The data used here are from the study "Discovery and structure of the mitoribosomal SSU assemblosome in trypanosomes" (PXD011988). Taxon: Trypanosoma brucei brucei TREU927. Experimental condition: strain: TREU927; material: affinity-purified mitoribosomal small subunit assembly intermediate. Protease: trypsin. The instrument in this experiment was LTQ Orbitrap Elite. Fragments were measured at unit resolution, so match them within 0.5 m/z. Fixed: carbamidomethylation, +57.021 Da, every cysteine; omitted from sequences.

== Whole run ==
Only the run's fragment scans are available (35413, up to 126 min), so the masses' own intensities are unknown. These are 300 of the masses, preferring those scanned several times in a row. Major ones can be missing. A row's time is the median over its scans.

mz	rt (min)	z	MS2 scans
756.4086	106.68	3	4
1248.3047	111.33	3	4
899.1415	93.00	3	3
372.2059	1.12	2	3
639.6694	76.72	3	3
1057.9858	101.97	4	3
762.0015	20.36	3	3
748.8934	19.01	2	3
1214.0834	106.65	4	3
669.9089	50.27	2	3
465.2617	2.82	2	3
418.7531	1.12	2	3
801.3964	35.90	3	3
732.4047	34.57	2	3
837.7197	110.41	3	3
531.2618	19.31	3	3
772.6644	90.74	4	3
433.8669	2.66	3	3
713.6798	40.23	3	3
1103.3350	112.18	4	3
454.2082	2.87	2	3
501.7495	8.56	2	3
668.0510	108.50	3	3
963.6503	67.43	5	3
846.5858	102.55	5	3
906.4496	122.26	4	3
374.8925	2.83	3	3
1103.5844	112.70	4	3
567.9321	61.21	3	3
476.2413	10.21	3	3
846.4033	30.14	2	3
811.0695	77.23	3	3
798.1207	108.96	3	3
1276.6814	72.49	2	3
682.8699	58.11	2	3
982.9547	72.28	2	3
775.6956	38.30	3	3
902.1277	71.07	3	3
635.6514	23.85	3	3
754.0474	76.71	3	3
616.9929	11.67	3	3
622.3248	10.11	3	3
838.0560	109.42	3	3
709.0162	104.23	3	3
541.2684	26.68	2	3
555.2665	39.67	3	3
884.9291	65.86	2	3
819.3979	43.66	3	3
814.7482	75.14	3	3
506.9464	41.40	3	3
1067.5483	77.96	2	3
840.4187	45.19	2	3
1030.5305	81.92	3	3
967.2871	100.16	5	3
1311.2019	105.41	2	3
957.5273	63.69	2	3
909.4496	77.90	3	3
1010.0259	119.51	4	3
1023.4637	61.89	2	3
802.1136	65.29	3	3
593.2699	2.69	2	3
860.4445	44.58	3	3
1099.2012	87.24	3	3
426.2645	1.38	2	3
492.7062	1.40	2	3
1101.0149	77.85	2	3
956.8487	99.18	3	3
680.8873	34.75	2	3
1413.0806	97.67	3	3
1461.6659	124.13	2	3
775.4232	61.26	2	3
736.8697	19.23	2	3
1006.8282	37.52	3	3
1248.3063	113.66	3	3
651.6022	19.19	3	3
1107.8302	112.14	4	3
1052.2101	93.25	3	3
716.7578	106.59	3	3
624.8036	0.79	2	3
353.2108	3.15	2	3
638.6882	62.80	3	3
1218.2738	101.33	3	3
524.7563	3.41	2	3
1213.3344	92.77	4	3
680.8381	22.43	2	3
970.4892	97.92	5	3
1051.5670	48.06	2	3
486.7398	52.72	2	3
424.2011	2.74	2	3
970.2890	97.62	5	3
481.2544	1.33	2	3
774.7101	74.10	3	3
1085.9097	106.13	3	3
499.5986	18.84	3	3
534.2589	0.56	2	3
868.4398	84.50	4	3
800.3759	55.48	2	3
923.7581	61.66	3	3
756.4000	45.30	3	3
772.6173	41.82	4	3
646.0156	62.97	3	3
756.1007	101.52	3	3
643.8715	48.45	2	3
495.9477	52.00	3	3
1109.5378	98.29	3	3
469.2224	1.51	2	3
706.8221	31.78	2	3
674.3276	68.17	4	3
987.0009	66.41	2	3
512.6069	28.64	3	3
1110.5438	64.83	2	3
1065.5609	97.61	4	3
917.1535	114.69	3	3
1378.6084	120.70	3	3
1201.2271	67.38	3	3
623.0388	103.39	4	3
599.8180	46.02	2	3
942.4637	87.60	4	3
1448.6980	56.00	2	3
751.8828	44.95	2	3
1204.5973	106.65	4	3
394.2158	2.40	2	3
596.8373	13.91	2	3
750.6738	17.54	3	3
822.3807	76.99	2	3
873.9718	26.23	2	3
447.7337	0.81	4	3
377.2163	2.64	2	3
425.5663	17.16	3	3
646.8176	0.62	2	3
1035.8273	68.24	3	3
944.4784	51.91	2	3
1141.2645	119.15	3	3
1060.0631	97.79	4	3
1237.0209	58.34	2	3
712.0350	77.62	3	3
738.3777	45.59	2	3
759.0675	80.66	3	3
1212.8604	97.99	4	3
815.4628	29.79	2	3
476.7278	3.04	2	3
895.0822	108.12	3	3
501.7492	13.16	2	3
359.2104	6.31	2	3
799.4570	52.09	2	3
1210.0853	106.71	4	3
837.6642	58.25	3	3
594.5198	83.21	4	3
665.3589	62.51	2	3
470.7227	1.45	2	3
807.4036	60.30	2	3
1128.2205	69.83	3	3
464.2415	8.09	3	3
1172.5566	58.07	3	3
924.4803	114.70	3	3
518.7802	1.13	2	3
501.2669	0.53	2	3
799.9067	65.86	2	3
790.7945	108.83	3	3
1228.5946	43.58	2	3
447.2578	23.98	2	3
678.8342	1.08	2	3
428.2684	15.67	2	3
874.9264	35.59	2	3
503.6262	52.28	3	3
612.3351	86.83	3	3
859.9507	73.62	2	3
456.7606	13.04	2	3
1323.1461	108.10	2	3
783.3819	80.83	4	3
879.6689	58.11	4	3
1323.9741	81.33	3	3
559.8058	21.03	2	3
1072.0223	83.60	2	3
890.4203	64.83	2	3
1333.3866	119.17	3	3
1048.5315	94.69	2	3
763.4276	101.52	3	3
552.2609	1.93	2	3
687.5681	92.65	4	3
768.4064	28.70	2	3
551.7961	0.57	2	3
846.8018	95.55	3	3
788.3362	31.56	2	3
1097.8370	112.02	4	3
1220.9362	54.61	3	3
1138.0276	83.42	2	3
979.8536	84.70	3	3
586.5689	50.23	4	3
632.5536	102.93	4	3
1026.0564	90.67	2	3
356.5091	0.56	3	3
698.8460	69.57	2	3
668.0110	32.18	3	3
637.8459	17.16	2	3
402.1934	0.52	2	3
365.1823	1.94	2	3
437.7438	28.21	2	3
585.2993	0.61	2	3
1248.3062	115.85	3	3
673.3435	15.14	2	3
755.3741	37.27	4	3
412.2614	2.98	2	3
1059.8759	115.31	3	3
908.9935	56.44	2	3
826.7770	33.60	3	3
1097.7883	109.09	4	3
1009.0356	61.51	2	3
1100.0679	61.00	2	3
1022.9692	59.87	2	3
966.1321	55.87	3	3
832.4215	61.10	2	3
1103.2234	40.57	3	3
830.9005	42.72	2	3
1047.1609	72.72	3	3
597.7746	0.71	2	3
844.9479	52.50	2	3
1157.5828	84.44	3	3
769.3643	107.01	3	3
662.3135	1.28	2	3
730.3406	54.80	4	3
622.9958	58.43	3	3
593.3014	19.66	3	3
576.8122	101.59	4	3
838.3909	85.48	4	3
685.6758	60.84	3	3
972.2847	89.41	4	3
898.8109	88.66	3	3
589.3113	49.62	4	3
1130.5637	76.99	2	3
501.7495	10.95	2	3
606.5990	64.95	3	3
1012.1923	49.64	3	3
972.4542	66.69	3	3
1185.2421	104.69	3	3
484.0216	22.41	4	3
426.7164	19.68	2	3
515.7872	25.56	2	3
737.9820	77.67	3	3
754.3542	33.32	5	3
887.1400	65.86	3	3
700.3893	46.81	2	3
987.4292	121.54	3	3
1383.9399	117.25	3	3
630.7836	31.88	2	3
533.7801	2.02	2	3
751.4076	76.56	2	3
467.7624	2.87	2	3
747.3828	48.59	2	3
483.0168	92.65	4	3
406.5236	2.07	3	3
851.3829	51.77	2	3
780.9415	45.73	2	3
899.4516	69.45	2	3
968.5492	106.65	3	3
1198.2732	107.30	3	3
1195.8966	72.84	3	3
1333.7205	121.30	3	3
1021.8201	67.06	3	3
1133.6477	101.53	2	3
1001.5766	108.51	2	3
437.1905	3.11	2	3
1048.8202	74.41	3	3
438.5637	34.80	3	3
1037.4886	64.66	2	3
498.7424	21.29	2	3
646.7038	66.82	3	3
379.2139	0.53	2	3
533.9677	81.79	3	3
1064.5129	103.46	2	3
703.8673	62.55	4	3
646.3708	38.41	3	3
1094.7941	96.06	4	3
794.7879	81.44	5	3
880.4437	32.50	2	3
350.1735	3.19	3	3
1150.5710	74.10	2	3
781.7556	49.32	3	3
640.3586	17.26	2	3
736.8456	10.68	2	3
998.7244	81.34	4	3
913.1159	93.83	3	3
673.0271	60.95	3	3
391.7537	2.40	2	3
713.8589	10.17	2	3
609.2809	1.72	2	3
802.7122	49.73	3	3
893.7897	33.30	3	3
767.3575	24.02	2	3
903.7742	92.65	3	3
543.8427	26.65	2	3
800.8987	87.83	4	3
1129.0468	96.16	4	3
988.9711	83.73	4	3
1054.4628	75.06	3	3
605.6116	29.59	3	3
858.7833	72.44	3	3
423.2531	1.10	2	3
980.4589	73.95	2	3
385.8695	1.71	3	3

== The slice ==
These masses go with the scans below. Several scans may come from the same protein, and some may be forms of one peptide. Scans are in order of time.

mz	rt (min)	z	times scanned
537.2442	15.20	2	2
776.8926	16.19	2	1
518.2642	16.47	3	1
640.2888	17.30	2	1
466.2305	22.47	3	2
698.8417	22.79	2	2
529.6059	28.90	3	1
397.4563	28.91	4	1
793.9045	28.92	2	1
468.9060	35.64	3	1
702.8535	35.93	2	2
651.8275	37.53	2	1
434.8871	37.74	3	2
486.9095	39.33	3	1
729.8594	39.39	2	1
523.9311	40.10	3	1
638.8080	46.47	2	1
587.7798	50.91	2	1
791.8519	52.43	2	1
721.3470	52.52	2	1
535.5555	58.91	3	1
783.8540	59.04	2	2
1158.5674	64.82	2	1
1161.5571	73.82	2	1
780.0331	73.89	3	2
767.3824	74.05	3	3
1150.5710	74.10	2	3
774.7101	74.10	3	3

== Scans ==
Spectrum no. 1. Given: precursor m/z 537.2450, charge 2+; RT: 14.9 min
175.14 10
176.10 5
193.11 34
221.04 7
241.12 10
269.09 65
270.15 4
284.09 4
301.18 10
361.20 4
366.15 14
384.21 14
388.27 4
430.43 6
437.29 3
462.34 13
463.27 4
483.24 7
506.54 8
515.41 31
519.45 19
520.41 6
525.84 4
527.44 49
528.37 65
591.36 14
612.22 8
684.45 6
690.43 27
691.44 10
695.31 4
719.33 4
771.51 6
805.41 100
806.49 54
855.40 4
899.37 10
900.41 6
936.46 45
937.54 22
Candidates, best first:
- HMDVETWR (confidence 0.99)
Protein: Uncharacterized protein (Tb10.26.0600, Q389K5)
Annotation: 805.41 = y6, 528.37 = p-18^2+, 269.09 = b2, 806.49 = y6 isotope, 936.46 = y7, 690.43 = y5, 937.54 = y7 isotope, 384.21 = b3, 591.36 = y4, 366.15 = b3-18, 462.34 = y3, 899.37 = b7, 241.12 = a2, 175.14 = y1, 691.44 = y5 isotope, 612.22 = b5, 483.24 = b4, 900.41 = b7 isotope, 361.20 = y2, 695.31 = b6-18, 463.27 = y3 isotope

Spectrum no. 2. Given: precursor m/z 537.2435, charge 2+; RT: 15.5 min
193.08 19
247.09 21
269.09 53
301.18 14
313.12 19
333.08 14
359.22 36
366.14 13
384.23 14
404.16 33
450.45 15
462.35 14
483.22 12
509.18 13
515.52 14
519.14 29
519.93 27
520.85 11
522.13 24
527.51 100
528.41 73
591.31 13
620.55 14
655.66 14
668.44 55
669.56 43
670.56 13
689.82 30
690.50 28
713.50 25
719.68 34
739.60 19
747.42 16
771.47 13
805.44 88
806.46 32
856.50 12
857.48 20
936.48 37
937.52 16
The same precursor as scan 1. The peaks in common include that scan's b2, b3, b4, y3, y4, y5, y6 and y7.
Candidates, best first:
- HMDVETWR (confidence 0.99)
Protein: Uncharacterized protein (Tb10.26.0600, Q389K5)
Annotation: 805.44 = y6, 269.09 = b2, 936.48 = y7, 806.46 = y6 isotope, 690.50 = y5, 713.50 = b6, 937.52 = y7 isotope, 450.45 = b7^2+, 384.23 = b3, 462.35 = y3, 366.14 = b3-18, 591.31 = y4, 483.22 = b4

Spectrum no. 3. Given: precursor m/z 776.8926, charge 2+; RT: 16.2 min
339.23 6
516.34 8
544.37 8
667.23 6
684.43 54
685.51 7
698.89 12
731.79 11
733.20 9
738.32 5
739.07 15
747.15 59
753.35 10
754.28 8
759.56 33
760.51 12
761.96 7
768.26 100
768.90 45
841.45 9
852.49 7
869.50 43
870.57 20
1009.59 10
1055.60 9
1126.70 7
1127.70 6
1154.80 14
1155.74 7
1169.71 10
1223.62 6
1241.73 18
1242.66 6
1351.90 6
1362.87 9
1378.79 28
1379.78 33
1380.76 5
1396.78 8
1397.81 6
Candidates, best first:
- RVQCPVEWVSHR (confidence 0.99)
Protein: Uncharacterized protein (Tb10.26.0600, Q389K5)
Annotation: 768.26 = p-18^2+, 684.43 = y5, 869.50 = b7, 1379.78 = y11-17, 1378.79 = b11, 870.57 = b7 isotope, 1241.73 = b10, 1154.80 = b9, 698.89 = y11^2+, 1169.71 = y9, 1009.59 = y8, 841.45 = a7, 1055.60 = b8, 544.37 = b4, 1396.78 = y11, 516.34 = a4, 1126.70 = a9, 852.49 = b7-17, 685.51 = y5 isotope, 1155.74 = b9 isotope, 1397.81 = y11 isotope, 1223.62 = b10-18, 1242.66 = b10 isotope, 1380.76 = y11-17 isotope

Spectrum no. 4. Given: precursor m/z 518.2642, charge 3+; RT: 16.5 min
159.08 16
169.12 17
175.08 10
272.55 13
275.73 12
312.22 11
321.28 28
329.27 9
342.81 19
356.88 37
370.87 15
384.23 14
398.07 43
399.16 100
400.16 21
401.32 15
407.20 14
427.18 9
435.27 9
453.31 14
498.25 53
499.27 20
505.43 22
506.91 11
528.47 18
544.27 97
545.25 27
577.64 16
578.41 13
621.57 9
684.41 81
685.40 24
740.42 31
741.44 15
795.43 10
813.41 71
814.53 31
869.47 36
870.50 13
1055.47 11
Same neutral mass as scan 3, in a different charge state and at about the same time. Shared peaks include that scan's b4, b7, b8 and y5.
Candidates, best first:
- RVQCPVEWVSHR (confidence 0.99)
Protein: Uncharacterized protein (Tb10.26.0600, Q389K5)
Annotation: 399.16 = y3, 544.27 = b4, 684.41 = y5, 813.41 = y6, 498.25 = y4, 869.47 = b7, 740.42 = b6, 814.53 = y6 isotope, 321.28 = b5^2+, 545.25 = b4 isotope, 685.40 = y5 isotope, 505.43 = y8^2+, 400.16 = y3 isotope, 499.27 = y4 isotope, 342.81 = y5^2+, 528.47 = b8^2+, 577.64 = b9^2+, 159.08 = immonium W, 370.87 = b6^2+, 741.44 = b6 isotope, 407.20 = y6^2+, 384.23 = b3, 870.50 = b7 isotope, 1055.47 = b8, 312.22 = y2, 175.08 = y1, 795.43 = y6-18, 435.27 = b7^2+, 621.57 = b10^2+

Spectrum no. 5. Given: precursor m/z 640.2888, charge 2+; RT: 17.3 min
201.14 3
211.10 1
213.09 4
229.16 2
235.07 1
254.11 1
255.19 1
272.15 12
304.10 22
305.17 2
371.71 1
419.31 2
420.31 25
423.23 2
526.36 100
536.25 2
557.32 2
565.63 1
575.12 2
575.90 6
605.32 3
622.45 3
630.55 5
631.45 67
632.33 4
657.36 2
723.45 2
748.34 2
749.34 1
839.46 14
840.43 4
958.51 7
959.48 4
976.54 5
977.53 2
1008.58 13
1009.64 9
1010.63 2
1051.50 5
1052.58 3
Candidates, best first:
- EVPDPHWDER (confidence 0.99)
Protein: Uncharacterized protein (Tb10.26.0600, Q389K5)
Annotation: 526.36 = y8^2+, 631.45 = p-18^2+, 420.31 = y6^2+, 304.10 = y2, 839.46 = y6, 958.51 = b8-18, 575.90 = y9^2+, 976.54 = b8, 1051.50 = y8, 840.43 = y6 isotope, 605.32 = y4, 201.14 = a2, 1052.58 = y8 isotope, 977.53 = b8 isotope, 657.36 = b6-18, 423.23 = b4-18, 229.16 = b2, 419.31 = y3

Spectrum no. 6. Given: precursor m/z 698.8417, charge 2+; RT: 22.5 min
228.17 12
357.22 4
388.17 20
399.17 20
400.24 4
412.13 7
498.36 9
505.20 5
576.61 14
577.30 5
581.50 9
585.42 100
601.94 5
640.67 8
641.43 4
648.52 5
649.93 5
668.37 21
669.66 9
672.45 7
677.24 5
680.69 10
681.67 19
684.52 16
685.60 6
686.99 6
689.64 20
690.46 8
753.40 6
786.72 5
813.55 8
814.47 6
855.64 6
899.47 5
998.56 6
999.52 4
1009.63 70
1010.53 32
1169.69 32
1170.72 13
Relative to scan 3, this peptide measures about 156.10 Da lighter. Recurring here: scan 3's y5, y8 and y9. Moved by the same mass: scan 3's b4 to 388.17 (b3 here), b8 to 899.47 (b7 here), b9 to 998.56 (b8 here).
Candidates, best first:
- VQCPVEWVSHR (confidence 0.99)
Protein: Uncharacterized protein (Tb10.26.0600, Q389K5)
Annotation: 585.42 = y9^2+, 1009.63 = y8, 1010.53 = y8 isotope, 1169.69 = y9, 689.64 = p-18^2+, 388.17 = b3, 399.17 = y3, 684.52 = y5, 576.61 = y9-18^2+, 1170.72 = y9 isotope, 228.17 = b2, 498.36 = y4, 813.55 = y6, 998.56 = b8, 685.60 = y5 isotope, 899.47 = b7, 999.52 = b8 isotope, 400.24 = y3 isotope

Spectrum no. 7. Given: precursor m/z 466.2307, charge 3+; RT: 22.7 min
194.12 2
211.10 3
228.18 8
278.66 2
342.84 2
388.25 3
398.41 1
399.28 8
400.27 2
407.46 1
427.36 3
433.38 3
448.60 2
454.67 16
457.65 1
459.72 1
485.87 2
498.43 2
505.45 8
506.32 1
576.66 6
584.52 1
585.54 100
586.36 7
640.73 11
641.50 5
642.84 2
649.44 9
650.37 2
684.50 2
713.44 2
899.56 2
Same neutral mass as scan 6, in a different charge state and at about the same time. Recurring here: scan 6's b2, b3, b7, y3, y4, y5 and y9^2+.
Candidates, best first:
- VQCPVEWVSHR (confidence 0.99)
Protein: Uncharacterized protein (Tb10.26.0600, Q389K5)
Annotation: 585.54 = y9^2+, 640.73 = y10-18^2+ or y10-17^2+, 649.44 = y10^2+, 505.45 = y8^2+, 399.28 = y3, 228.18 = b2, 388.25 = b3, 211.10 = b2-17, 433.38 = y10^3+, 342.84 = y5^2+, 684.50 = y5, 400.27 = y3 isotope, 713.44 = b6, 498.43 = y4, 899.56 = b7

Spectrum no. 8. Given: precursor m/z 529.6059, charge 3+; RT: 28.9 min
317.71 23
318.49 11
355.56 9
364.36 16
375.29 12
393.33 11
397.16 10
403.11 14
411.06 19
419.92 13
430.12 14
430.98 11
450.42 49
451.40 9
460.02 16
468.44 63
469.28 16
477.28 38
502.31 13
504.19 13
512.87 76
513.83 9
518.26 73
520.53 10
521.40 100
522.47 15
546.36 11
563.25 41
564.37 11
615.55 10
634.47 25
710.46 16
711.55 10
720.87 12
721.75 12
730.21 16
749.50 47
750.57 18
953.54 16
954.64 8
Candidates, best first:
- QRYDFQDLAFRK (confidence 0.99)
Protein: Uncharacterized protein (Tb10.26.0600, Q389K5)
Annotation: 521.40 = y4, 512.87 = y8^2+, 468.44 = b7-18^2+, 450.42 = y3, 749.50 = y6, 563.25 = b4, 477.28 = b7^2+, 634.47 = y5, 750.57 = y6 isotope, 710.46 = b5, 730.21 = y11^2+, 953.54 = b7, 522.47 = y4 isotope, 419.92 = b6^2+, 720.87 = b11^2+ or y11-18^2+, 375.29 = y6^2+, 564.37 = b4 isotope, 546.36 = b4-17, 451.40 = y3 isotope, 954.64 = b7 isotope

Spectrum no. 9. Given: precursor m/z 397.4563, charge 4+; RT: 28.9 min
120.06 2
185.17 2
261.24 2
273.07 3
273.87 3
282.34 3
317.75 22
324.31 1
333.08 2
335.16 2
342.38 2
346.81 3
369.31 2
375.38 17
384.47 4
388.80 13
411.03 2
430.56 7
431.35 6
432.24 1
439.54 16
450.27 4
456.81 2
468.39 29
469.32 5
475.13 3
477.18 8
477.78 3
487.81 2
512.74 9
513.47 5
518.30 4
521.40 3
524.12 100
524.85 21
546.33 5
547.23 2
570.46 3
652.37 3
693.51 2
The same neutral mass as scan 8, in a different charge state and at about the same time. Recurring here: that scan's b7^2+, y3, y4, y6^2+ and y8^2+.
Candidates, best first:
- QRYDFQDLAFRK (confidence 0.99)
Protein: Uncharacterized protein (Tb10.26.0600, Q389K5)
Annotation: 468.39 = b7-18^2+, 317.75 = y5^2+, 524.85 = b8-18^2+, 375.38 = y6^2+, 439.54 = y7^2+, 512.74 = y8^2+, 477.18 = b7^2+, 546.33 = b4-17, 450.27 = y3, 521.40 = y4, 282.34 = b4^2+, 570.46 = y9^2+, 120.06 = immonium F, 547.23 = b4-17 isotope

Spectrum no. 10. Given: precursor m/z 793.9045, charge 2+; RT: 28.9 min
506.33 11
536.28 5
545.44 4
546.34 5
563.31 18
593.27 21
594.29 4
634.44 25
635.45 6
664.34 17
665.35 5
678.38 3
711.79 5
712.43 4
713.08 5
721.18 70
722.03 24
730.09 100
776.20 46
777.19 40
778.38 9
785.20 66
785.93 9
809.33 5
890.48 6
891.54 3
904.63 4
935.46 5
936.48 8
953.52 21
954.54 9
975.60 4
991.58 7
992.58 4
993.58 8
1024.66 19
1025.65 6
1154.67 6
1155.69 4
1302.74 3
Same neutral mass as scan 8, in a different charge state and at about the same time. Shared peaks include scan 8's b4, b7, y5 and y11^2+.
Candidates, best first:
- QRYDFQDLAFRK (confidence 0.90)
Protein: Uncharacterized protein (Tb10.26.0600, Q389K5)
Annotation: 730.09 = y11^2+, 721.18 = b11^2+ or y11-18^2+, 785.20 = p-18^2+, 634.44 = y5, 953.52 = b7, 1024.66 = y8, 563.31 = b4, 954.54 = b7 isotope, 936.48 = b7-17, 1025.65 = y8 isotope, 635.45 = y5 isotope, 935.46 = b7-18, 546.34 = b4-17, 545.44 = b4-18, 1302.74 = y10

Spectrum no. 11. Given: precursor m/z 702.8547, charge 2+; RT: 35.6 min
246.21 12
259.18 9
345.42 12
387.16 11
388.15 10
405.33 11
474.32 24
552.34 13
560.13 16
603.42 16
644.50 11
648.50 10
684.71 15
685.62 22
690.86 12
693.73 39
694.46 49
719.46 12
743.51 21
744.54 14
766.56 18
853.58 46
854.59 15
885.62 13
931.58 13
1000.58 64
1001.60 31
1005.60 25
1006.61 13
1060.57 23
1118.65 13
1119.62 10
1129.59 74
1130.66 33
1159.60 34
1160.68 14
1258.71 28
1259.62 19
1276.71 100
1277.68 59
Candidates, best first:
- KFEFSYEEVVK (confidence 0.99)
Protein: Uncharacterized protein (Tb10.26.0600, Q389K5)
Annotation: 1276.71 = y10, 1129.59 = y9, 1000.58 = y8, 1277.68 = y10 isotope, 853.58 = y7, 693.73 = p-18^2+, 1159.60 = b9, 1130.66 = y9 isotope, 1001.60 = y8 isotope, 1258.71 = b10, 474.32 = y4, 1060.57 = b8, 1259.62 = b10 isotope, 766.56 = y6, 603.42 = y5, 854.59 = y7 isotope, 1160.68 = b9 isotope, 931.58 = b7, 552.34 = b4, 345.42 = y3, 246.21 = y2, 405.33 = b3, 387.16 = b3-18, 259.18 = b2-17

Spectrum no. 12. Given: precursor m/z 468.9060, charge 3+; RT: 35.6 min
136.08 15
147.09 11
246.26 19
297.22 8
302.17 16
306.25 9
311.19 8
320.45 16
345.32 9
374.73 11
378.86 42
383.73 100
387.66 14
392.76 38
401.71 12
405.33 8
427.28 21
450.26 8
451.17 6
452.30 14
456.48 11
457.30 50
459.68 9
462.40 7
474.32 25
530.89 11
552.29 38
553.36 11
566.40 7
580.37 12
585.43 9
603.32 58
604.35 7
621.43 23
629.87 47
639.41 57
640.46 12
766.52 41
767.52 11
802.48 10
The same neutral mass as scan 11, in a different charge state and at about the same time. Shared peaks include that scan's b3, b4, y2, y3, y4, y5 and y6.
Candidates, best first:
- KFEFSYEEVVK (confidence 0.99)
Protein: Uncharacterized protein (Tb10.26.0600, Q389K5)
Annotation: 383.73 = y6^2+, 603.32 = y5, 457.30 = b7-18^2+ or y4-17, 629.87 = b10^2+, 766.52 = y6, 552.29 = b4, 392.76 = b6-18^2+, 474.32 = y4, 427.28 = y7^2+, 246.26 = y2, 320.45 = b5^2+, 302.17 = y5^2+, 136.08 = immonium Y, 580.37 = b9^2+, 401.71 = b6^2+, 553.36 = b4 isotope, 530.89 = b8^2+, 767.52 = y6 isotope, 147.09 = y1, 374.73 = y6-18^2+, 802.48 = b6, 345.32 = y3, 405.33 = b3, 311.19 = b5-18^2+, 604.35 = y5 isotope

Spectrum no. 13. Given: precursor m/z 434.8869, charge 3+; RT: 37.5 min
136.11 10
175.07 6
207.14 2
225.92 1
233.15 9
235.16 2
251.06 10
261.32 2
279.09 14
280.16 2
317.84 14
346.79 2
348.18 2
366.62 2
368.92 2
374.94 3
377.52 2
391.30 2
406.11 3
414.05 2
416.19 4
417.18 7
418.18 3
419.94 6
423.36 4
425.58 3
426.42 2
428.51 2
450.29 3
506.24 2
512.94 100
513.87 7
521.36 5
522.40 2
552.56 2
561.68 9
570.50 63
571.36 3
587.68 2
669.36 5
Relative to scan 8, the neutral mass is about 284.16 Da lighter. Recurring here: that scan's y3, y4 and y8^2+. Moved by the same mass: that scan's b4 to 279.09 (b2 here), b7 to 669.36 (b5 here).
Candidates, best first:
- YDFQDLAFRK (confidence 0.99)
Protein: Uncharacterized protein (Tb10.26.0600, Q389K5)
Annotation: 512.94 = y8^2+, 570.50 = y9^2+, 279.09 = b2, 317.84 = y5^2+, 136.11 = immonium Y, 251.06 = a2, 561.68 = y9-18^2+ or y9-17^2+, 521.36 = y4, 669.36 = b5, 450.29 = y3, 522.40 = y4 isotope

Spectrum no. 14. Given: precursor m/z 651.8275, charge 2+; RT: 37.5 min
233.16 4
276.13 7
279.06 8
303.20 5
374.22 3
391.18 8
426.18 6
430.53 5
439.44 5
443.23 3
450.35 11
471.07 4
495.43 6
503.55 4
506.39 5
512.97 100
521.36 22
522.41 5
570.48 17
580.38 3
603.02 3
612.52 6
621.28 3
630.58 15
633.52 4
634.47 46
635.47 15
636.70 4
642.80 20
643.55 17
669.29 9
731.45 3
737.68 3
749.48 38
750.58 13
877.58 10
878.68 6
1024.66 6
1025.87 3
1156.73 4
Same neutral mass as scan 13, at another charge and at about the same time. Recurring here: scan 13's b2, b5, y3, y4, y8^2+ and y9^2+.
Candidates, best first:
- YDFQDLAFRK (confidence 0.99)
Protein: Uncharacterized protein (Tb10.26.0600, Q389K5)
Annotation: 512.97 = y8^2+, 634.47 = y5, 749.48 = y6, 521.36 = y4, 642.80 = p-18^2+, 570.48 = y9^2+, 635.47 = y5 isotope, 750.58 = y6 isotope, 450.35 = y3, 877.58 = y7, 669.29 = b5, 279.06 = b2, 426.18 = b3, 878.68 = y7 isotope, 1024.66 = y8, 303.20 = y2, 522.41 = y4 isotope, 439.44 = y7^2+, 1156.73 = b9, 731.45 = y6-18

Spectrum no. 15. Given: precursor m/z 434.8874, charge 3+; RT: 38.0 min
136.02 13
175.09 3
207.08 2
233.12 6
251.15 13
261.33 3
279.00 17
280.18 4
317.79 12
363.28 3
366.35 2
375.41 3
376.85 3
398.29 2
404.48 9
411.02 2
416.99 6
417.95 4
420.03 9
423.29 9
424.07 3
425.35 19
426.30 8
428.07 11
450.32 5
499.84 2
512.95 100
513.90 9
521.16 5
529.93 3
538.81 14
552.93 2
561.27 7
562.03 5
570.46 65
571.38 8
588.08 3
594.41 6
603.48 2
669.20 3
The same neutral mass as scan 14, at another charge and at about the same time. The peaks in common include scan 14's b2, b5, y3, y4, y8^2+ and y9^2+.
Candidates, best first:
- YDFQDLAFRK (confidence 0.99)
Protein: Uncharacterized protein (Tb10.26.0600, Q389K5)
Annotation: 512.95 = y8^2+, 570.46 = y9^2+, 279.00 = b2, 136.02 = immonium Y, 251.15 = a2, 317.79 = y5^2+, 450.32 = y3, 521.16 = y4, 669.20 = b5, 375.41 = y6^2+

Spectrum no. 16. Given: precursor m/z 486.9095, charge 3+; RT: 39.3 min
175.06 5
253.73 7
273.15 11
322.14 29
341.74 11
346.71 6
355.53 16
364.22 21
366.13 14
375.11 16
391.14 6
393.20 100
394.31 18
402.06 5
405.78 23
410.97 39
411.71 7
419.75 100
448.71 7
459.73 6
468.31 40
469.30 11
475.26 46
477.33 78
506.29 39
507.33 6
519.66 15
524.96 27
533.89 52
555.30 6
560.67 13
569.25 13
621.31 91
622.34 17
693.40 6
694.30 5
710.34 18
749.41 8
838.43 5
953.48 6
Against scan 8, the neutral mass is about 128.09 Da lighter. Shared peaks include that scan's b5, b6^2+, b7 and b7^2+. Moved by the same mass, divided by the ion's charge: scan 8's y3 to 322.14 (y2 here), y4 to 393.20 (y3 here), y5 to 506.29 (y4 here), y6 to 621.31 (y5 here), y8^2+ to 448.71 (y7^2+ here).
Candidates, best first:
- QRYDFQDLAFR (confidence 0.99)
Protein: Uncharacterized protein (Tb10.26.0600, Q389K5)
Annotation: 393.20 = y3, 419.75 = b6^2+, 621.31 = y5, 477.33 = b7^2+, 533.89 = b8^2+, 468.31 = b7-18^2+, 506.29 = y4, 322.14 = y2, 524.96 = b8-18^2+, 394.31 = y3 isotope, 710.34 = b5, 622.34 = y5 isotope, 375.11 = y6^2+ or y3-18, 355.53 = b5^2+, 366.13 = y6-18^2+, 569.25 = b9^2+, 749.41 = y6, 448.71 = y7^2+, 253.73 = y4^2+, 953.48 = b7, 346.71 = b5-18^2+, 507.33 = y4 isotope, 838.43 = b6, 175.06 = y1

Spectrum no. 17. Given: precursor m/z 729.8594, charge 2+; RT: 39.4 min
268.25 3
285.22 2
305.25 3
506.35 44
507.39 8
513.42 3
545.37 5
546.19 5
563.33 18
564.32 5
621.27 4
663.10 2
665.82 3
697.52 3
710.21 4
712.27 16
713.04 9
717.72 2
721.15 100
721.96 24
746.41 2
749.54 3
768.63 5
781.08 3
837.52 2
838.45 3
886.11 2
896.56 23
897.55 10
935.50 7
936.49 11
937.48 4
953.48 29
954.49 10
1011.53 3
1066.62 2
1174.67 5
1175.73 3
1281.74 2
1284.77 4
The same neutral mass as scan 16, at another charge and at about the same time. The peaks in common include that scan's b6, b7, y4, y5 and y6.
Candidates, best first:
- QRYDFQDLAFR (confidence 0.99)
Protein: Uncharacterized protein (Tb10.26.0600, Q389K5)
Annotation: 721.15 = p-18^2+, 506.35 = y4, 953.48 = b7, 896.56 = y7, 563.33 = b4, 936.49 = b7-17, 954.49 = b7 isotope, 897.55 = y7 isotope, 507.39 = y4 isotope, 935.50 = b7-18, 564.32 = b4 isotope, 545.37 = b4-18, 1174.67 = y9, 621.27 = y5, 937.48 = b7-17 isotope, 1284.77 = b10, 749.54 = y6, 305.25 = y2-17, 268.25 = b2-17, 838.45 = b6, 665.82 = y10^2+, 1175.73 = y9 isotope, 1011.53 = y8, 285.22 = b2, 1066.62 = b8

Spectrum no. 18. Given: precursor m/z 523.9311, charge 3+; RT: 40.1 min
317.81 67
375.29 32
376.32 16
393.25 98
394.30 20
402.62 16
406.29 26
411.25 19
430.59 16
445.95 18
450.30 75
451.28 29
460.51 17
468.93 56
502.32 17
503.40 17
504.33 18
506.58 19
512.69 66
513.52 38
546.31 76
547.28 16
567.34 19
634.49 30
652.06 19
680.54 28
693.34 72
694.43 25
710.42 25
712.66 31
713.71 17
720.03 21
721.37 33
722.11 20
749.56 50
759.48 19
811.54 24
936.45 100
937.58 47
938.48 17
Compared with scan 10, the neutral mass is about 17.02 Da lighter. Recurring here: scan 10's y5. Shifted by that mass: that scan's b4 to 546.31, b7 to 936.45.
Candidates, best first:
- [-17.0265]-QRYDFQDLAFRK (confidence 0.99)
Protein: Uncharacterized protein (Tb10.26.0600, Q389K5)
Annotation: 936.45 = b7, 546.31 = b4, 450.30 = y3, 693.34 = b5, 317.81 = y5^2+, 512.69 = y8^2+, 468.93 = b7^2+, 749.56 = y6, 937.58 = b7 isotope, 375.29 = y6^2+, 712.66 = b11^2+, 634.49 = y5, 451.28 = y3 isotope, 694.43 = b5 isotope, 411.25 = b6^2+, 652.06 = y10^2+, 547.28 = b4 isotope

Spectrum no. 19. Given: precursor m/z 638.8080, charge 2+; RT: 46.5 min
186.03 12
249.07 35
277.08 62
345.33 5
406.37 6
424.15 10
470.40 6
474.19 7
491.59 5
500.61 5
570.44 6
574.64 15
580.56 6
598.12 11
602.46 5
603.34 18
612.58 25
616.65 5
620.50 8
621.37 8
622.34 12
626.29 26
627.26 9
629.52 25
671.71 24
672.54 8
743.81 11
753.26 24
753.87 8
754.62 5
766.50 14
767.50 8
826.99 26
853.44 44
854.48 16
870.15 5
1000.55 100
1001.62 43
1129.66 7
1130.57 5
Compared with scan 11, the neutral mass is about 128.09 Da lighter. The peaks in common include that scan's y3, y4, y5, y6, y7, y8 and y9. Shifted by that mass: that scan's b3 to 277.08 (b2 here), b4 to 424.15 (b3 here).
Candidates, best first:
- FEFSYEEVVK (confidence 0.99)
Protein: Uncharacterized protein (Tb10.26.0600, Q389K5)
Annotation: 1000.55 = y8, 277.08 = b2, 853.44 = y7, 1001.62 = y8 isotope, 249.07 = a2, 603.34 = y5, 854.48 = y7 isotope, 766.50 = y6, 424.15 = b3, 767.50 = y6 isotope, 474.19 = y4, 1129.66 = y9, 406.37 = b3-18, 345.33 = y3, 500.61 = y8^2+

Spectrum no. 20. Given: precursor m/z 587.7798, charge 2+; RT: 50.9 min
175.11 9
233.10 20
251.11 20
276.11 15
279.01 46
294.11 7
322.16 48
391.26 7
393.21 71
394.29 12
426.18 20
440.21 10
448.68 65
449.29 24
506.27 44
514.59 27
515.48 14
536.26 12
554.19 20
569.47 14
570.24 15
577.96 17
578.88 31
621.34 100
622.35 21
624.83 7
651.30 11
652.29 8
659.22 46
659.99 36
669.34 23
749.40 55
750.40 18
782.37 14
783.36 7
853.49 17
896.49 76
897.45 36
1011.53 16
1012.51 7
Relative to scan 13, this peptide measures about 128.09 Da lighter. The peaks in common include scan 13's b2 and b5. Shifted by that mass, divided by the ion's charge: that scan's y3 to 322.16 (y2 here), y4 to 393.21 (y3 here), y8^2+ to 448.68 (y7^2+ here).
Candidates, best first:
- YDFQDLAFR (confidence 0.99)
Protein: Uncharacterized protein (Tb10.26.0600, Q389K5)
Annotation: 621.34 = y5, 896.49 = y7, 393.21 = y3, 448.68 = y7^2+, 749.40 = y6, 322.16 = y2, 279.01 = b2, 506.27 = y4, 897.45 = y7 isotope, 578.88 = p-18^2+, 669.34 = b5, 622.35 = y5 isotope, 251.11 = a2, 554.19 = b4, 426.18 = b3, 750.40 = y6 isotope, 853.49 = b7, 1011.53 = y8, 782.37 = b6, 536.26 = b4-18, 394.29 = y3 isotope, 651.30 = b5-18, 175.11 = y1, 783.36 = b6 isotope, 1012.51 = y8 isotope

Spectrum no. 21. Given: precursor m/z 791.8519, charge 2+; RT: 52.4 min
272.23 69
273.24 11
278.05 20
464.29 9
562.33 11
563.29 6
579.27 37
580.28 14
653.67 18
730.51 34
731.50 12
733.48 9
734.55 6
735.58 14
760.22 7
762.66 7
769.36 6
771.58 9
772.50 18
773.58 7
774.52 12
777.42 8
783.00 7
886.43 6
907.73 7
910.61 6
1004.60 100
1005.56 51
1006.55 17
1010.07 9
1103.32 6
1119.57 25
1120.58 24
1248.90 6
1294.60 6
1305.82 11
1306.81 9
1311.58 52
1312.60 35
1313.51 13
Candidates, best first:
- YNWDPLPM[+15.9949]YDPR (confidence 0.99)
Protein: Uncharacterized protein (Tb10.26.0600, Q389K5)
Annotation: 1004.60 = y8, 272.23 = y2, 1311.58 = b10, 1005.56 = y8 isotope, 579.27 = b4, 1312.60 = b10 isotope, 1119.57 = y9, 278.05 = b2, 772.50 = b6-17, 653.67 = y10^2+, 580.28 = b4 isotope, 562.33 = b4-17, 1305.82 = y10, 464.29 = b3, 1306.81 = y10 isotope, 777.42 = y6-17, 773.58 = b6-17 isotope, 783.00 = p-18^2+, 886.43 = b7, 1294.60 = b10-17

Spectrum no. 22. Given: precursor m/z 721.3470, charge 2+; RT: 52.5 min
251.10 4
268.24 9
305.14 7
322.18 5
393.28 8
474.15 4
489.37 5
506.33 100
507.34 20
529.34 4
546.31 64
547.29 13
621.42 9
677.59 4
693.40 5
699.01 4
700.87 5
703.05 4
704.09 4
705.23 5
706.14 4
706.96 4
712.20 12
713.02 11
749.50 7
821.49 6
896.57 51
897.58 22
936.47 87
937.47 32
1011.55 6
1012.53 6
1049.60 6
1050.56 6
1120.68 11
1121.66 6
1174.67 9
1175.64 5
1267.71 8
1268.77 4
Against scan 17, the neutral mass is about 17.02 Da lighter. The peaks in common include scan 17's y4, y5, y6, y7, y8 and y9. Moved by the same mass: that scan's b2 to 268.24, b4 to 546.31, b6 to 821.49, b7 to 936.47, b8 to 1049.60.
Candidates, best first:
- [-17.0265]-QRYDFQDLAFR (confidence 0.99)
Protein: Uncharacterized protein (Tb10.26.0600, Q389K5)
Annotation: 506.33 = y4, 936.47 = b7, 546.31 = b4, 896.57 = y7, 937.47 = b7 isotope, 897.58 = y7 isotope, 507.34 = y4 isotope, 547.29 = b4 isotope, 712.20 = p-18^2+, 1120.68 = b9, 1174.67 = y9, 268.24 = b2, 621.42 = y5, 1267.71 = b10, 393.28 = y3, 749.50 = y6, 1049.60 = b8, 1121.66 = b9 isotope, 1011.55 = y8, 821.49 = b6, 693.40 = b5, 1175.64 = y9 isotope, 489.37 = y4-17, 322.18 = y2, 529.34 = b4-17, 1268.77 = b10 isotope, 251.10 = b2-17

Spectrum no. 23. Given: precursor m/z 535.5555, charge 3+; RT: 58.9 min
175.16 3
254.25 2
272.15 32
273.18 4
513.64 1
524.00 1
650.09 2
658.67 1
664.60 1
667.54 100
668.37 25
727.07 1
Candidates, best first:
- YNWDPLPMYDPR with a calcium ion in place of two protons (+37.947 Da) (unlocalised) (confidence 0.40)
Protein: Uncharacterized protein (Tb10.26.0600, Q389K5), if the peptide is right
Annotation: 667.54 = b10^2+, 272.15 = y2, 175.16 = y1

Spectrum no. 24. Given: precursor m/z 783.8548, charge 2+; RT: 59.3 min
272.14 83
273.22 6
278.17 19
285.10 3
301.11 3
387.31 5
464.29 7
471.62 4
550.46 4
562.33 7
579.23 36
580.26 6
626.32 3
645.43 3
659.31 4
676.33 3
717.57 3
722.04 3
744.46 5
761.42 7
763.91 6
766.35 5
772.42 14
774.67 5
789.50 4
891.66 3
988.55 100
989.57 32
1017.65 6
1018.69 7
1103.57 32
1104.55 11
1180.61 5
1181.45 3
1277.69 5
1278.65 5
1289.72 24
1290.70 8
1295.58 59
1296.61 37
Compared with scan 21, this peptide measures about 15.99 Da lighter. The peaks in common include that scan's b2, b3, b4 and y2. Shifted by that mass, divided by the ion's charge: that scan's b10 to 1295.58, y8 to 988.55, y9 to 1103.57, y10 to 1289.72, y10^2+ to 645.43.
Candidates, best first:
- YNWDPLPMYDPR (confidence 0.99)
Protein: Uncharacterized protein (Tb10.26.0600, Q389K5)
Annotation: 988.55 = y8, 272.14 = y2, 1295.58 = b10, 1296.61 = b10 isotope, 579.23 = b4, 1103.57 = y9, 989.57 = y8 isotope, 1289.72 = y10, 278.17 = b2, 772.42 = b6-17, 1104.55 = y9 isotope, 1290.70 = y10 isotope, 464.29 = b3, 562.33 = b4-17, 1017.65 = b8, 580.26 = b4 isotope, 1277.69 = b10-18, 1180.61 = b9, 387.31 = y3, 659.31 = b5-17, 789.50 = b6, 550.46 = y4, 1181.45 = b9 isotope, 676.33 = b5, 645.43 = y10^2+

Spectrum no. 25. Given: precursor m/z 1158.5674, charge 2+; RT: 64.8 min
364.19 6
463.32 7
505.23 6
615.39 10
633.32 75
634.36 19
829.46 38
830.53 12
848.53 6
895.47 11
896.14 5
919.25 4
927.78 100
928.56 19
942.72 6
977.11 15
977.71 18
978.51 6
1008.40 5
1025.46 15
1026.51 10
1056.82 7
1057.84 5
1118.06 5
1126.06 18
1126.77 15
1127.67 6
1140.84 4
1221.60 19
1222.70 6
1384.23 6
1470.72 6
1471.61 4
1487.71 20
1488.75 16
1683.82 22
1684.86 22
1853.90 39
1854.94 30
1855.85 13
Candidates, best first:
- SYLVPDQM[+15.9949]FYNIPVPPEYK (confidence 0.90)
Protein: Uncharacterized protein (Tb10.26.0600, Q389K5)
Annotation: 927.78 = y15^2+, 633.32 = y5, 1853.90 = y15, 829.46 = y7, 1854.94 = y15 isotope, 1683.82 = b14, 1684.86 = b14 isotope, 1487.71 = b12, 634.36 = y5 isotope, 1488.75 = b12 isotope, 977.11 = y16^2+, 830.53 = y7 isotope, 615.39 = y5-18, 463.32 = b4, 364.19 = b3, 1470.72 = b12-17, 942.72 = y8, 1471.61 = b12-17 isotope

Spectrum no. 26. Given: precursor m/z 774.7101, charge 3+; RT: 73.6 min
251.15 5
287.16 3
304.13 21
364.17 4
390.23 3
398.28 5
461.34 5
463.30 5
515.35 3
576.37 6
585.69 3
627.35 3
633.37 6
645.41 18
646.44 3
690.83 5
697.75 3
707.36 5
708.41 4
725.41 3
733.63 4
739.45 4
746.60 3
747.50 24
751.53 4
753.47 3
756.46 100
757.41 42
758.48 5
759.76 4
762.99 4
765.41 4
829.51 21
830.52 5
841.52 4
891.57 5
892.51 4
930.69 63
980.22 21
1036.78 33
Candidates, best first:
- SYLVPDQMFYNIPVPPEYK with a sodium ion in place of a proton (+21.982 Da) (unlocalised) (confidence 0.40)
Protein: Uncharacterized protein (Tb10.26.0600, Q389K5), if the peptide is right
Annotation: 930.69 = y15^2+, 1036.78 = y17^2+, 747.50 = b12^2+, 980.22 = y16^2+, 829.51 = y7, 633.37 = y5, 463.30 = b4, 690.83 = b11^2+, 251.15 = b2, 830.52 = y7 isotope, 364.17 = b3

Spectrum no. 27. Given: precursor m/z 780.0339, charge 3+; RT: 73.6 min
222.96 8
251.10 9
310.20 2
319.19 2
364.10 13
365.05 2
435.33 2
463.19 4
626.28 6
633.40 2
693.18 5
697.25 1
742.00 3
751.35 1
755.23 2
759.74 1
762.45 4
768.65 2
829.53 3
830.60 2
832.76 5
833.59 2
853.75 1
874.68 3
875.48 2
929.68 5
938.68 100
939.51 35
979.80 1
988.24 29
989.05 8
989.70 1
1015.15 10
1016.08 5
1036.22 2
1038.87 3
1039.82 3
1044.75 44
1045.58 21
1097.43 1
Candidates, best first: unassigned

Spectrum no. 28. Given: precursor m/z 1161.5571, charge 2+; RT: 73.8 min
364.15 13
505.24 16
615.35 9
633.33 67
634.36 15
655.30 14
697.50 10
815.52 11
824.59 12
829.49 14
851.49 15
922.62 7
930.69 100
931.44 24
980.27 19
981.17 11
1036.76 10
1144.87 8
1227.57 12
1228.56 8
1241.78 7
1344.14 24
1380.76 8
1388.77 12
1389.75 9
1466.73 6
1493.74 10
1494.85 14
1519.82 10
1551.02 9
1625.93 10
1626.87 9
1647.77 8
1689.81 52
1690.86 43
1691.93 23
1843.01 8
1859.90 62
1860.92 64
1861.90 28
Candidates, best first: no reliable match

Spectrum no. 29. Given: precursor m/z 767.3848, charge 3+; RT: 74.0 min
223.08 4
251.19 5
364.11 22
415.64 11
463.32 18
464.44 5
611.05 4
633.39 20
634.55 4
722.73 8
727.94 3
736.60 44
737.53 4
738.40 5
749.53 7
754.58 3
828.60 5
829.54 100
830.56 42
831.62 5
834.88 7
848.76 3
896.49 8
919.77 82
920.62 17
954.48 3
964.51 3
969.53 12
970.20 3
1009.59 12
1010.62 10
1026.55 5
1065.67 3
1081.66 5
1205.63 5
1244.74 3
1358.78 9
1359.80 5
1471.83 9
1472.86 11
Compared with scan 25, the neutral mass is about 15.99 Da lighter. Shared peaks include scan 25's b3, b4, y5 and y7. Moved by the same mass, divided by the ion's charge: that scan's b12 to 1471.83, y15^2+ to 919.77.
Candidates, best first:
- SYLVPDQMFYNIPVPPEYK (confidence 0.99)
Protein: Uncharacterized protein (Tb10.26.0600, Q389K5)
Annotation: 829.54 = y7, 919.77 = y15^2+, 736.60 = b12^2+, 830.56 = y7 isotope, 364.11 = b3, 633.39 = y5, 463.32 = b4, 415.64 = y7^2+, 1358.78 = b11, 1471.83 = b12, 749.53 = y12^2+, 834.88 = b14^2+, 1081.66 = b9, 464.44 = b4 isotope, 1359.80 = b11 isotope, 251.19 = b2, 634.55 = y5 isotope, 223.08 = a2, 1244.74 = b10

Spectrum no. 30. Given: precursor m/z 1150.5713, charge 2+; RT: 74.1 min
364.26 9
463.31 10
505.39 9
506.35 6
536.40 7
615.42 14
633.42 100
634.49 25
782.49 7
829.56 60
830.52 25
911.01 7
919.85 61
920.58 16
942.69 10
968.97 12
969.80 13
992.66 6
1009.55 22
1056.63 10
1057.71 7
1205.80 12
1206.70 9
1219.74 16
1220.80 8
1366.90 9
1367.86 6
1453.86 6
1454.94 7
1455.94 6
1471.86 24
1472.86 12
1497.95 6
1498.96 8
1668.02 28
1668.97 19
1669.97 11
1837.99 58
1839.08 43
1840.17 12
The same neutral mass as scan 29, in a different charge state and at about the same time. Recurring here: that scan's b3, b4, b12, y5, y7 and y15^2+.
Candidates, best first:
- SYLVPDQMFYNIPVPPEYK (confidence 0.99)
Protein: Uncharacterized protein (Tb10.26.0600, Q389K5)
Annotation: 633.42 = y5, 919.85 = y15^2+, 829.56 = y7, 1837.99 = y15, 1839.08 = y15 isotope, 1668.02 = b14, 634.49 = y5 isotope, 830.52 = y7 isotope, 1471.86 = b12, 1668.97 = b14 isotope, 1219.74 = y10, 615.42 = y5-18, 1472.86 = b12 isotope, 968.97 = y16^2+, 942.69 = y8, 463.31 = b4, 1056.63 = y9, 1366.90 = y11, 364.26 = b3, 1220.80 = y10 isotope, 536.40 = y4, 1454.94 = b12-17, 1057.71 = y9 isotope, 1497.95 = y12, 1455.94 = b12-17 isotope, 1453.86 = b12-18, 1367.86 = y11 isotope

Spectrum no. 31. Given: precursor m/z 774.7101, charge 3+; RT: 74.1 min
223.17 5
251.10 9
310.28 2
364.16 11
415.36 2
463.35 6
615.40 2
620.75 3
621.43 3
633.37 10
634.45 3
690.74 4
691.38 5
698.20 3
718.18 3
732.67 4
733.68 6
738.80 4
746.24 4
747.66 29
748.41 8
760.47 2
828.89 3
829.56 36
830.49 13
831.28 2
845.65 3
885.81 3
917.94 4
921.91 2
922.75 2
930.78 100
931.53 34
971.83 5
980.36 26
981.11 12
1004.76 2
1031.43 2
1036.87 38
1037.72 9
Candidates, best first: unassigned

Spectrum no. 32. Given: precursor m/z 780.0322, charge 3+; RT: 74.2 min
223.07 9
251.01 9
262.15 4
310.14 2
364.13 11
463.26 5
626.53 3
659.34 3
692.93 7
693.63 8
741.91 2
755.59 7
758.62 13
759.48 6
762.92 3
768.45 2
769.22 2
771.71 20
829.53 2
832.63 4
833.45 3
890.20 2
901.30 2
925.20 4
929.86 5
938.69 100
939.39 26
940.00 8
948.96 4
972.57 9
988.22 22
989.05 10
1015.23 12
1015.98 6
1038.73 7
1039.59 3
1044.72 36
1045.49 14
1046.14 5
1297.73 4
Candidates, best first: not identified

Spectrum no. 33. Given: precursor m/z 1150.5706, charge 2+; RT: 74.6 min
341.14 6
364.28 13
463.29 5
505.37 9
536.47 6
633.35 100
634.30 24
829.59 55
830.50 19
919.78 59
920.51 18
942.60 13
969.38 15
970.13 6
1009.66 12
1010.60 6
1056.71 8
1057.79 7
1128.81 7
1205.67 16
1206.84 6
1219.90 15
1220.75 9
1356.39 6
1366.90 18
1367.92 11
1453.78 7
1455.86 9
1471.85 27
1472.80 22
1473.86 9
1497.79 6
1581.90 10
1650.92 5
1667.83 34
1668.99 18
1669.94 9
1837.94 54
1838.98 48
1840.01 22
The same precursor as scan 30. The peaks in common include that scan's y8, y9, y10, y11, y12, y15, y15^2+ and y16^2+.
Candidates, best first:
- SYLVPDQMFYNIPVPPEYK (confidence 0.99)
Protein: Uncharacterized protein (Tb10.26.0600, Q389K5)
Annotation: 633.35 = y5, 919.78 = y15^2+, 829.59 = y7, 1837.94 = y15, 1838.98 = y15 isotope, 1667.83 = b14, 1471.85 = b12, 634.30 = y5 isotope, 1472.80 = b12 isotope, 830.50 = y7 isotope, 1366.90 = y11, 1668.99 = b14 isotope, 1219.90 = y10, 969.38 = y16^2+, 364.28 = b3, 942.60 = y8, 1367.92 = y11 isotope, 1220.75 = y10 isotope, 1056.71 = y9, 1453.78 = b12-18, 1497.79 = y12, 536.47 = y4, 463.29 = b4, 1650.92 = b14-17

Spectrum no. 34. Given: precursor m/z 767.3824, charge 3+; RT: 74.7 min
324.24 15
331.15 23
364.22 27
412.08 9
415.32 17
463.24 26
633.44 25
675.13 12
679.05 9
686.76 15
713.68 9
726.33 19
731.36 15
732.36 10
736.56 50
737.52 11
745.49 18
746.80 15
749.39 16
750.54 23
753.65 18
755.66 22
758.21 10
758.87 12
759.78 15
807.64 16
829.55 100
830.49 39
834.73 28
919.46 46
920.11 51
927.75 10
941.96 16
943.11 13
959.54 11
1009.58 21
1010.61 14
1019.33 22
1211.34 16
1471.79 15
The same neutral mass as scan 33, in a different charge state and at about the same time. Shared peaks include scan 33's b3, b4, b12, y5, y7 and y15^2+.
Candidates, best first:
- SYLVPDQMFYNIPVPPEYK (confidence 0.90)
Protein: Uncharacterized protein (Tb10.26.0600, Q389K5)
Annotation: 829.55 = y7, 736.56 = b12^2+, 919.46 = y15^2+, 830.49 = y7 isotope, 834.73 = b14^2+, 364.22 = b3, 463.24 = b4, 633.44 = y5, 415.32 = y7^2+, 749.39 = y12^2+, 1471.79 = b12, 675.13 = y11-18^2+

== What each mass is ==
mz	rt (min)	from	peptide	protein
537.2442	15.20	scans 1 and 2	HMDVETWR	Uncharacterized protein (Q389K5)
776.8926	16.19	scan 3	RVQCPVEWVSHR	Uncharacterized protein (Q389K5)
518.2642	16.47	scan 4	RVQCPVEWVSHR	Uncharacterized protein (Q389K5)
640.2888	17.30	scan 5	EVPDPHWDER	Uncharacterized protein (Q389K5)
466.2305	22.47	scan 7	VQCPVEWVSHR	Uncharacterized protein (Q389K5)
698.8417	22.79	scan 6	VQCPVEWVSHR	Uncharacterized protein (Q389K5)
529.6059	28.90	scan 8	QRYDFQDLAFRK	Uncharacterized protein (Q389K5)
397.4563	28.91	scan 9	QRYDFQDLAFRK	Uncharacterized protein (Q389K5)
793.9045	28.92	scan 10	QRYDFQDLAFRK	Uncharacterized protein (Q389K5)
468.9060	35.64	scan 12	KFEFSYEEVVK	Uncharacterized protein (Q389K5)
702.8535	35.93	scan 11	KFEFSYEEVVK	Uncharacterized protein (Q389K5)
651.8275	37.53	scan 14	YDFQDLAFRK	Uncharacterized protein (Q389K5)
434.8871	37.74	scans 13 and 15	YDFQDLAFRK	Uncharacterized protein (Q389K5)
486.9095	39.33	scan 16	QRYDFQDLAFR	Uncharacterized protein (Q389K5)
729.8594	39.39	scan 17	QRYDFQDLAFR	Uncharacterized protein (Q389K5)
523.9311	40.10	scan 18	[-17.0265]-QRYDFQDLAFRK	Uncharacterized protein (Q389K5)
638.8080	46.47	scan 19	FEFSYEEVVK	Uncharacterized protein (Q389K5)
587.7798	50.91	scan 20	YDFQDLAFR	Uncharacterized protein (Q389K5)
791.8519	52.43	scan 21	YNWDPLPM[+15.9949]YDPR	Uncharacterized protein (Q389K5)
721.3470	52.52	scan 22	[-17.0265]-QRYDFQDLAFR	Uncharacterized protein (Q389K5)
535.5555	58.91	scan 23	YNWDPLPMYDPR plus a calcium ion in place of two protons (+37.947 Da), site not determined (only a guess)	Uncharacterized protein (Q389K5), if the peptide is right
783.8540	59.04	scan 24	YNWDPLPMYDPR	Uncharacterized protein (Q389K5)
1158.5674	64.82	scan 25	SYLVPDQM[+15.9949]FYNIPVPPEYK	Uncharacterized protein (Q389K5)
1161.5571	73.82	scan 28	unknown	-
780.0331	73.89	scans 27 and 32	unknown	-
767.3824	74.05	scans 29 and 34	SYLVPDQMFYNIPVPPEYK	Uncharacterized protein (Q389K5)
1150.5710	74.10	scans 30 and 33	SYLVPDQMFYNIPVPPEYK	Uncharacterized protein (Q389K5)
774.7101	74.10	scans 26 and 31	SYLVPDQMFYNIPVPPEYK, carrying a sodium ion in place of a proton (+21.982 Da) at an undetermined site (only a guess)	Uncharacterized protein (Q389K5), if the peptide is right

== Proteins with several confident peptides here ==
- Scans 1, 2, 3, 4, 5, 6, 7, 8, 9, 10, 11, 12, 13, 14, 15, 16, 17, 18, 19, 20, 21, 22, 24, 25, 29, 30, 33 and 34: 12 peptides of Uncharacterized protein (Tb10.26.0600, Q389K5). These scans cover residues 18-29, 37-73, 85-96 and 104-126 of its 133 residues. Scans 23 and 26 may belong here too.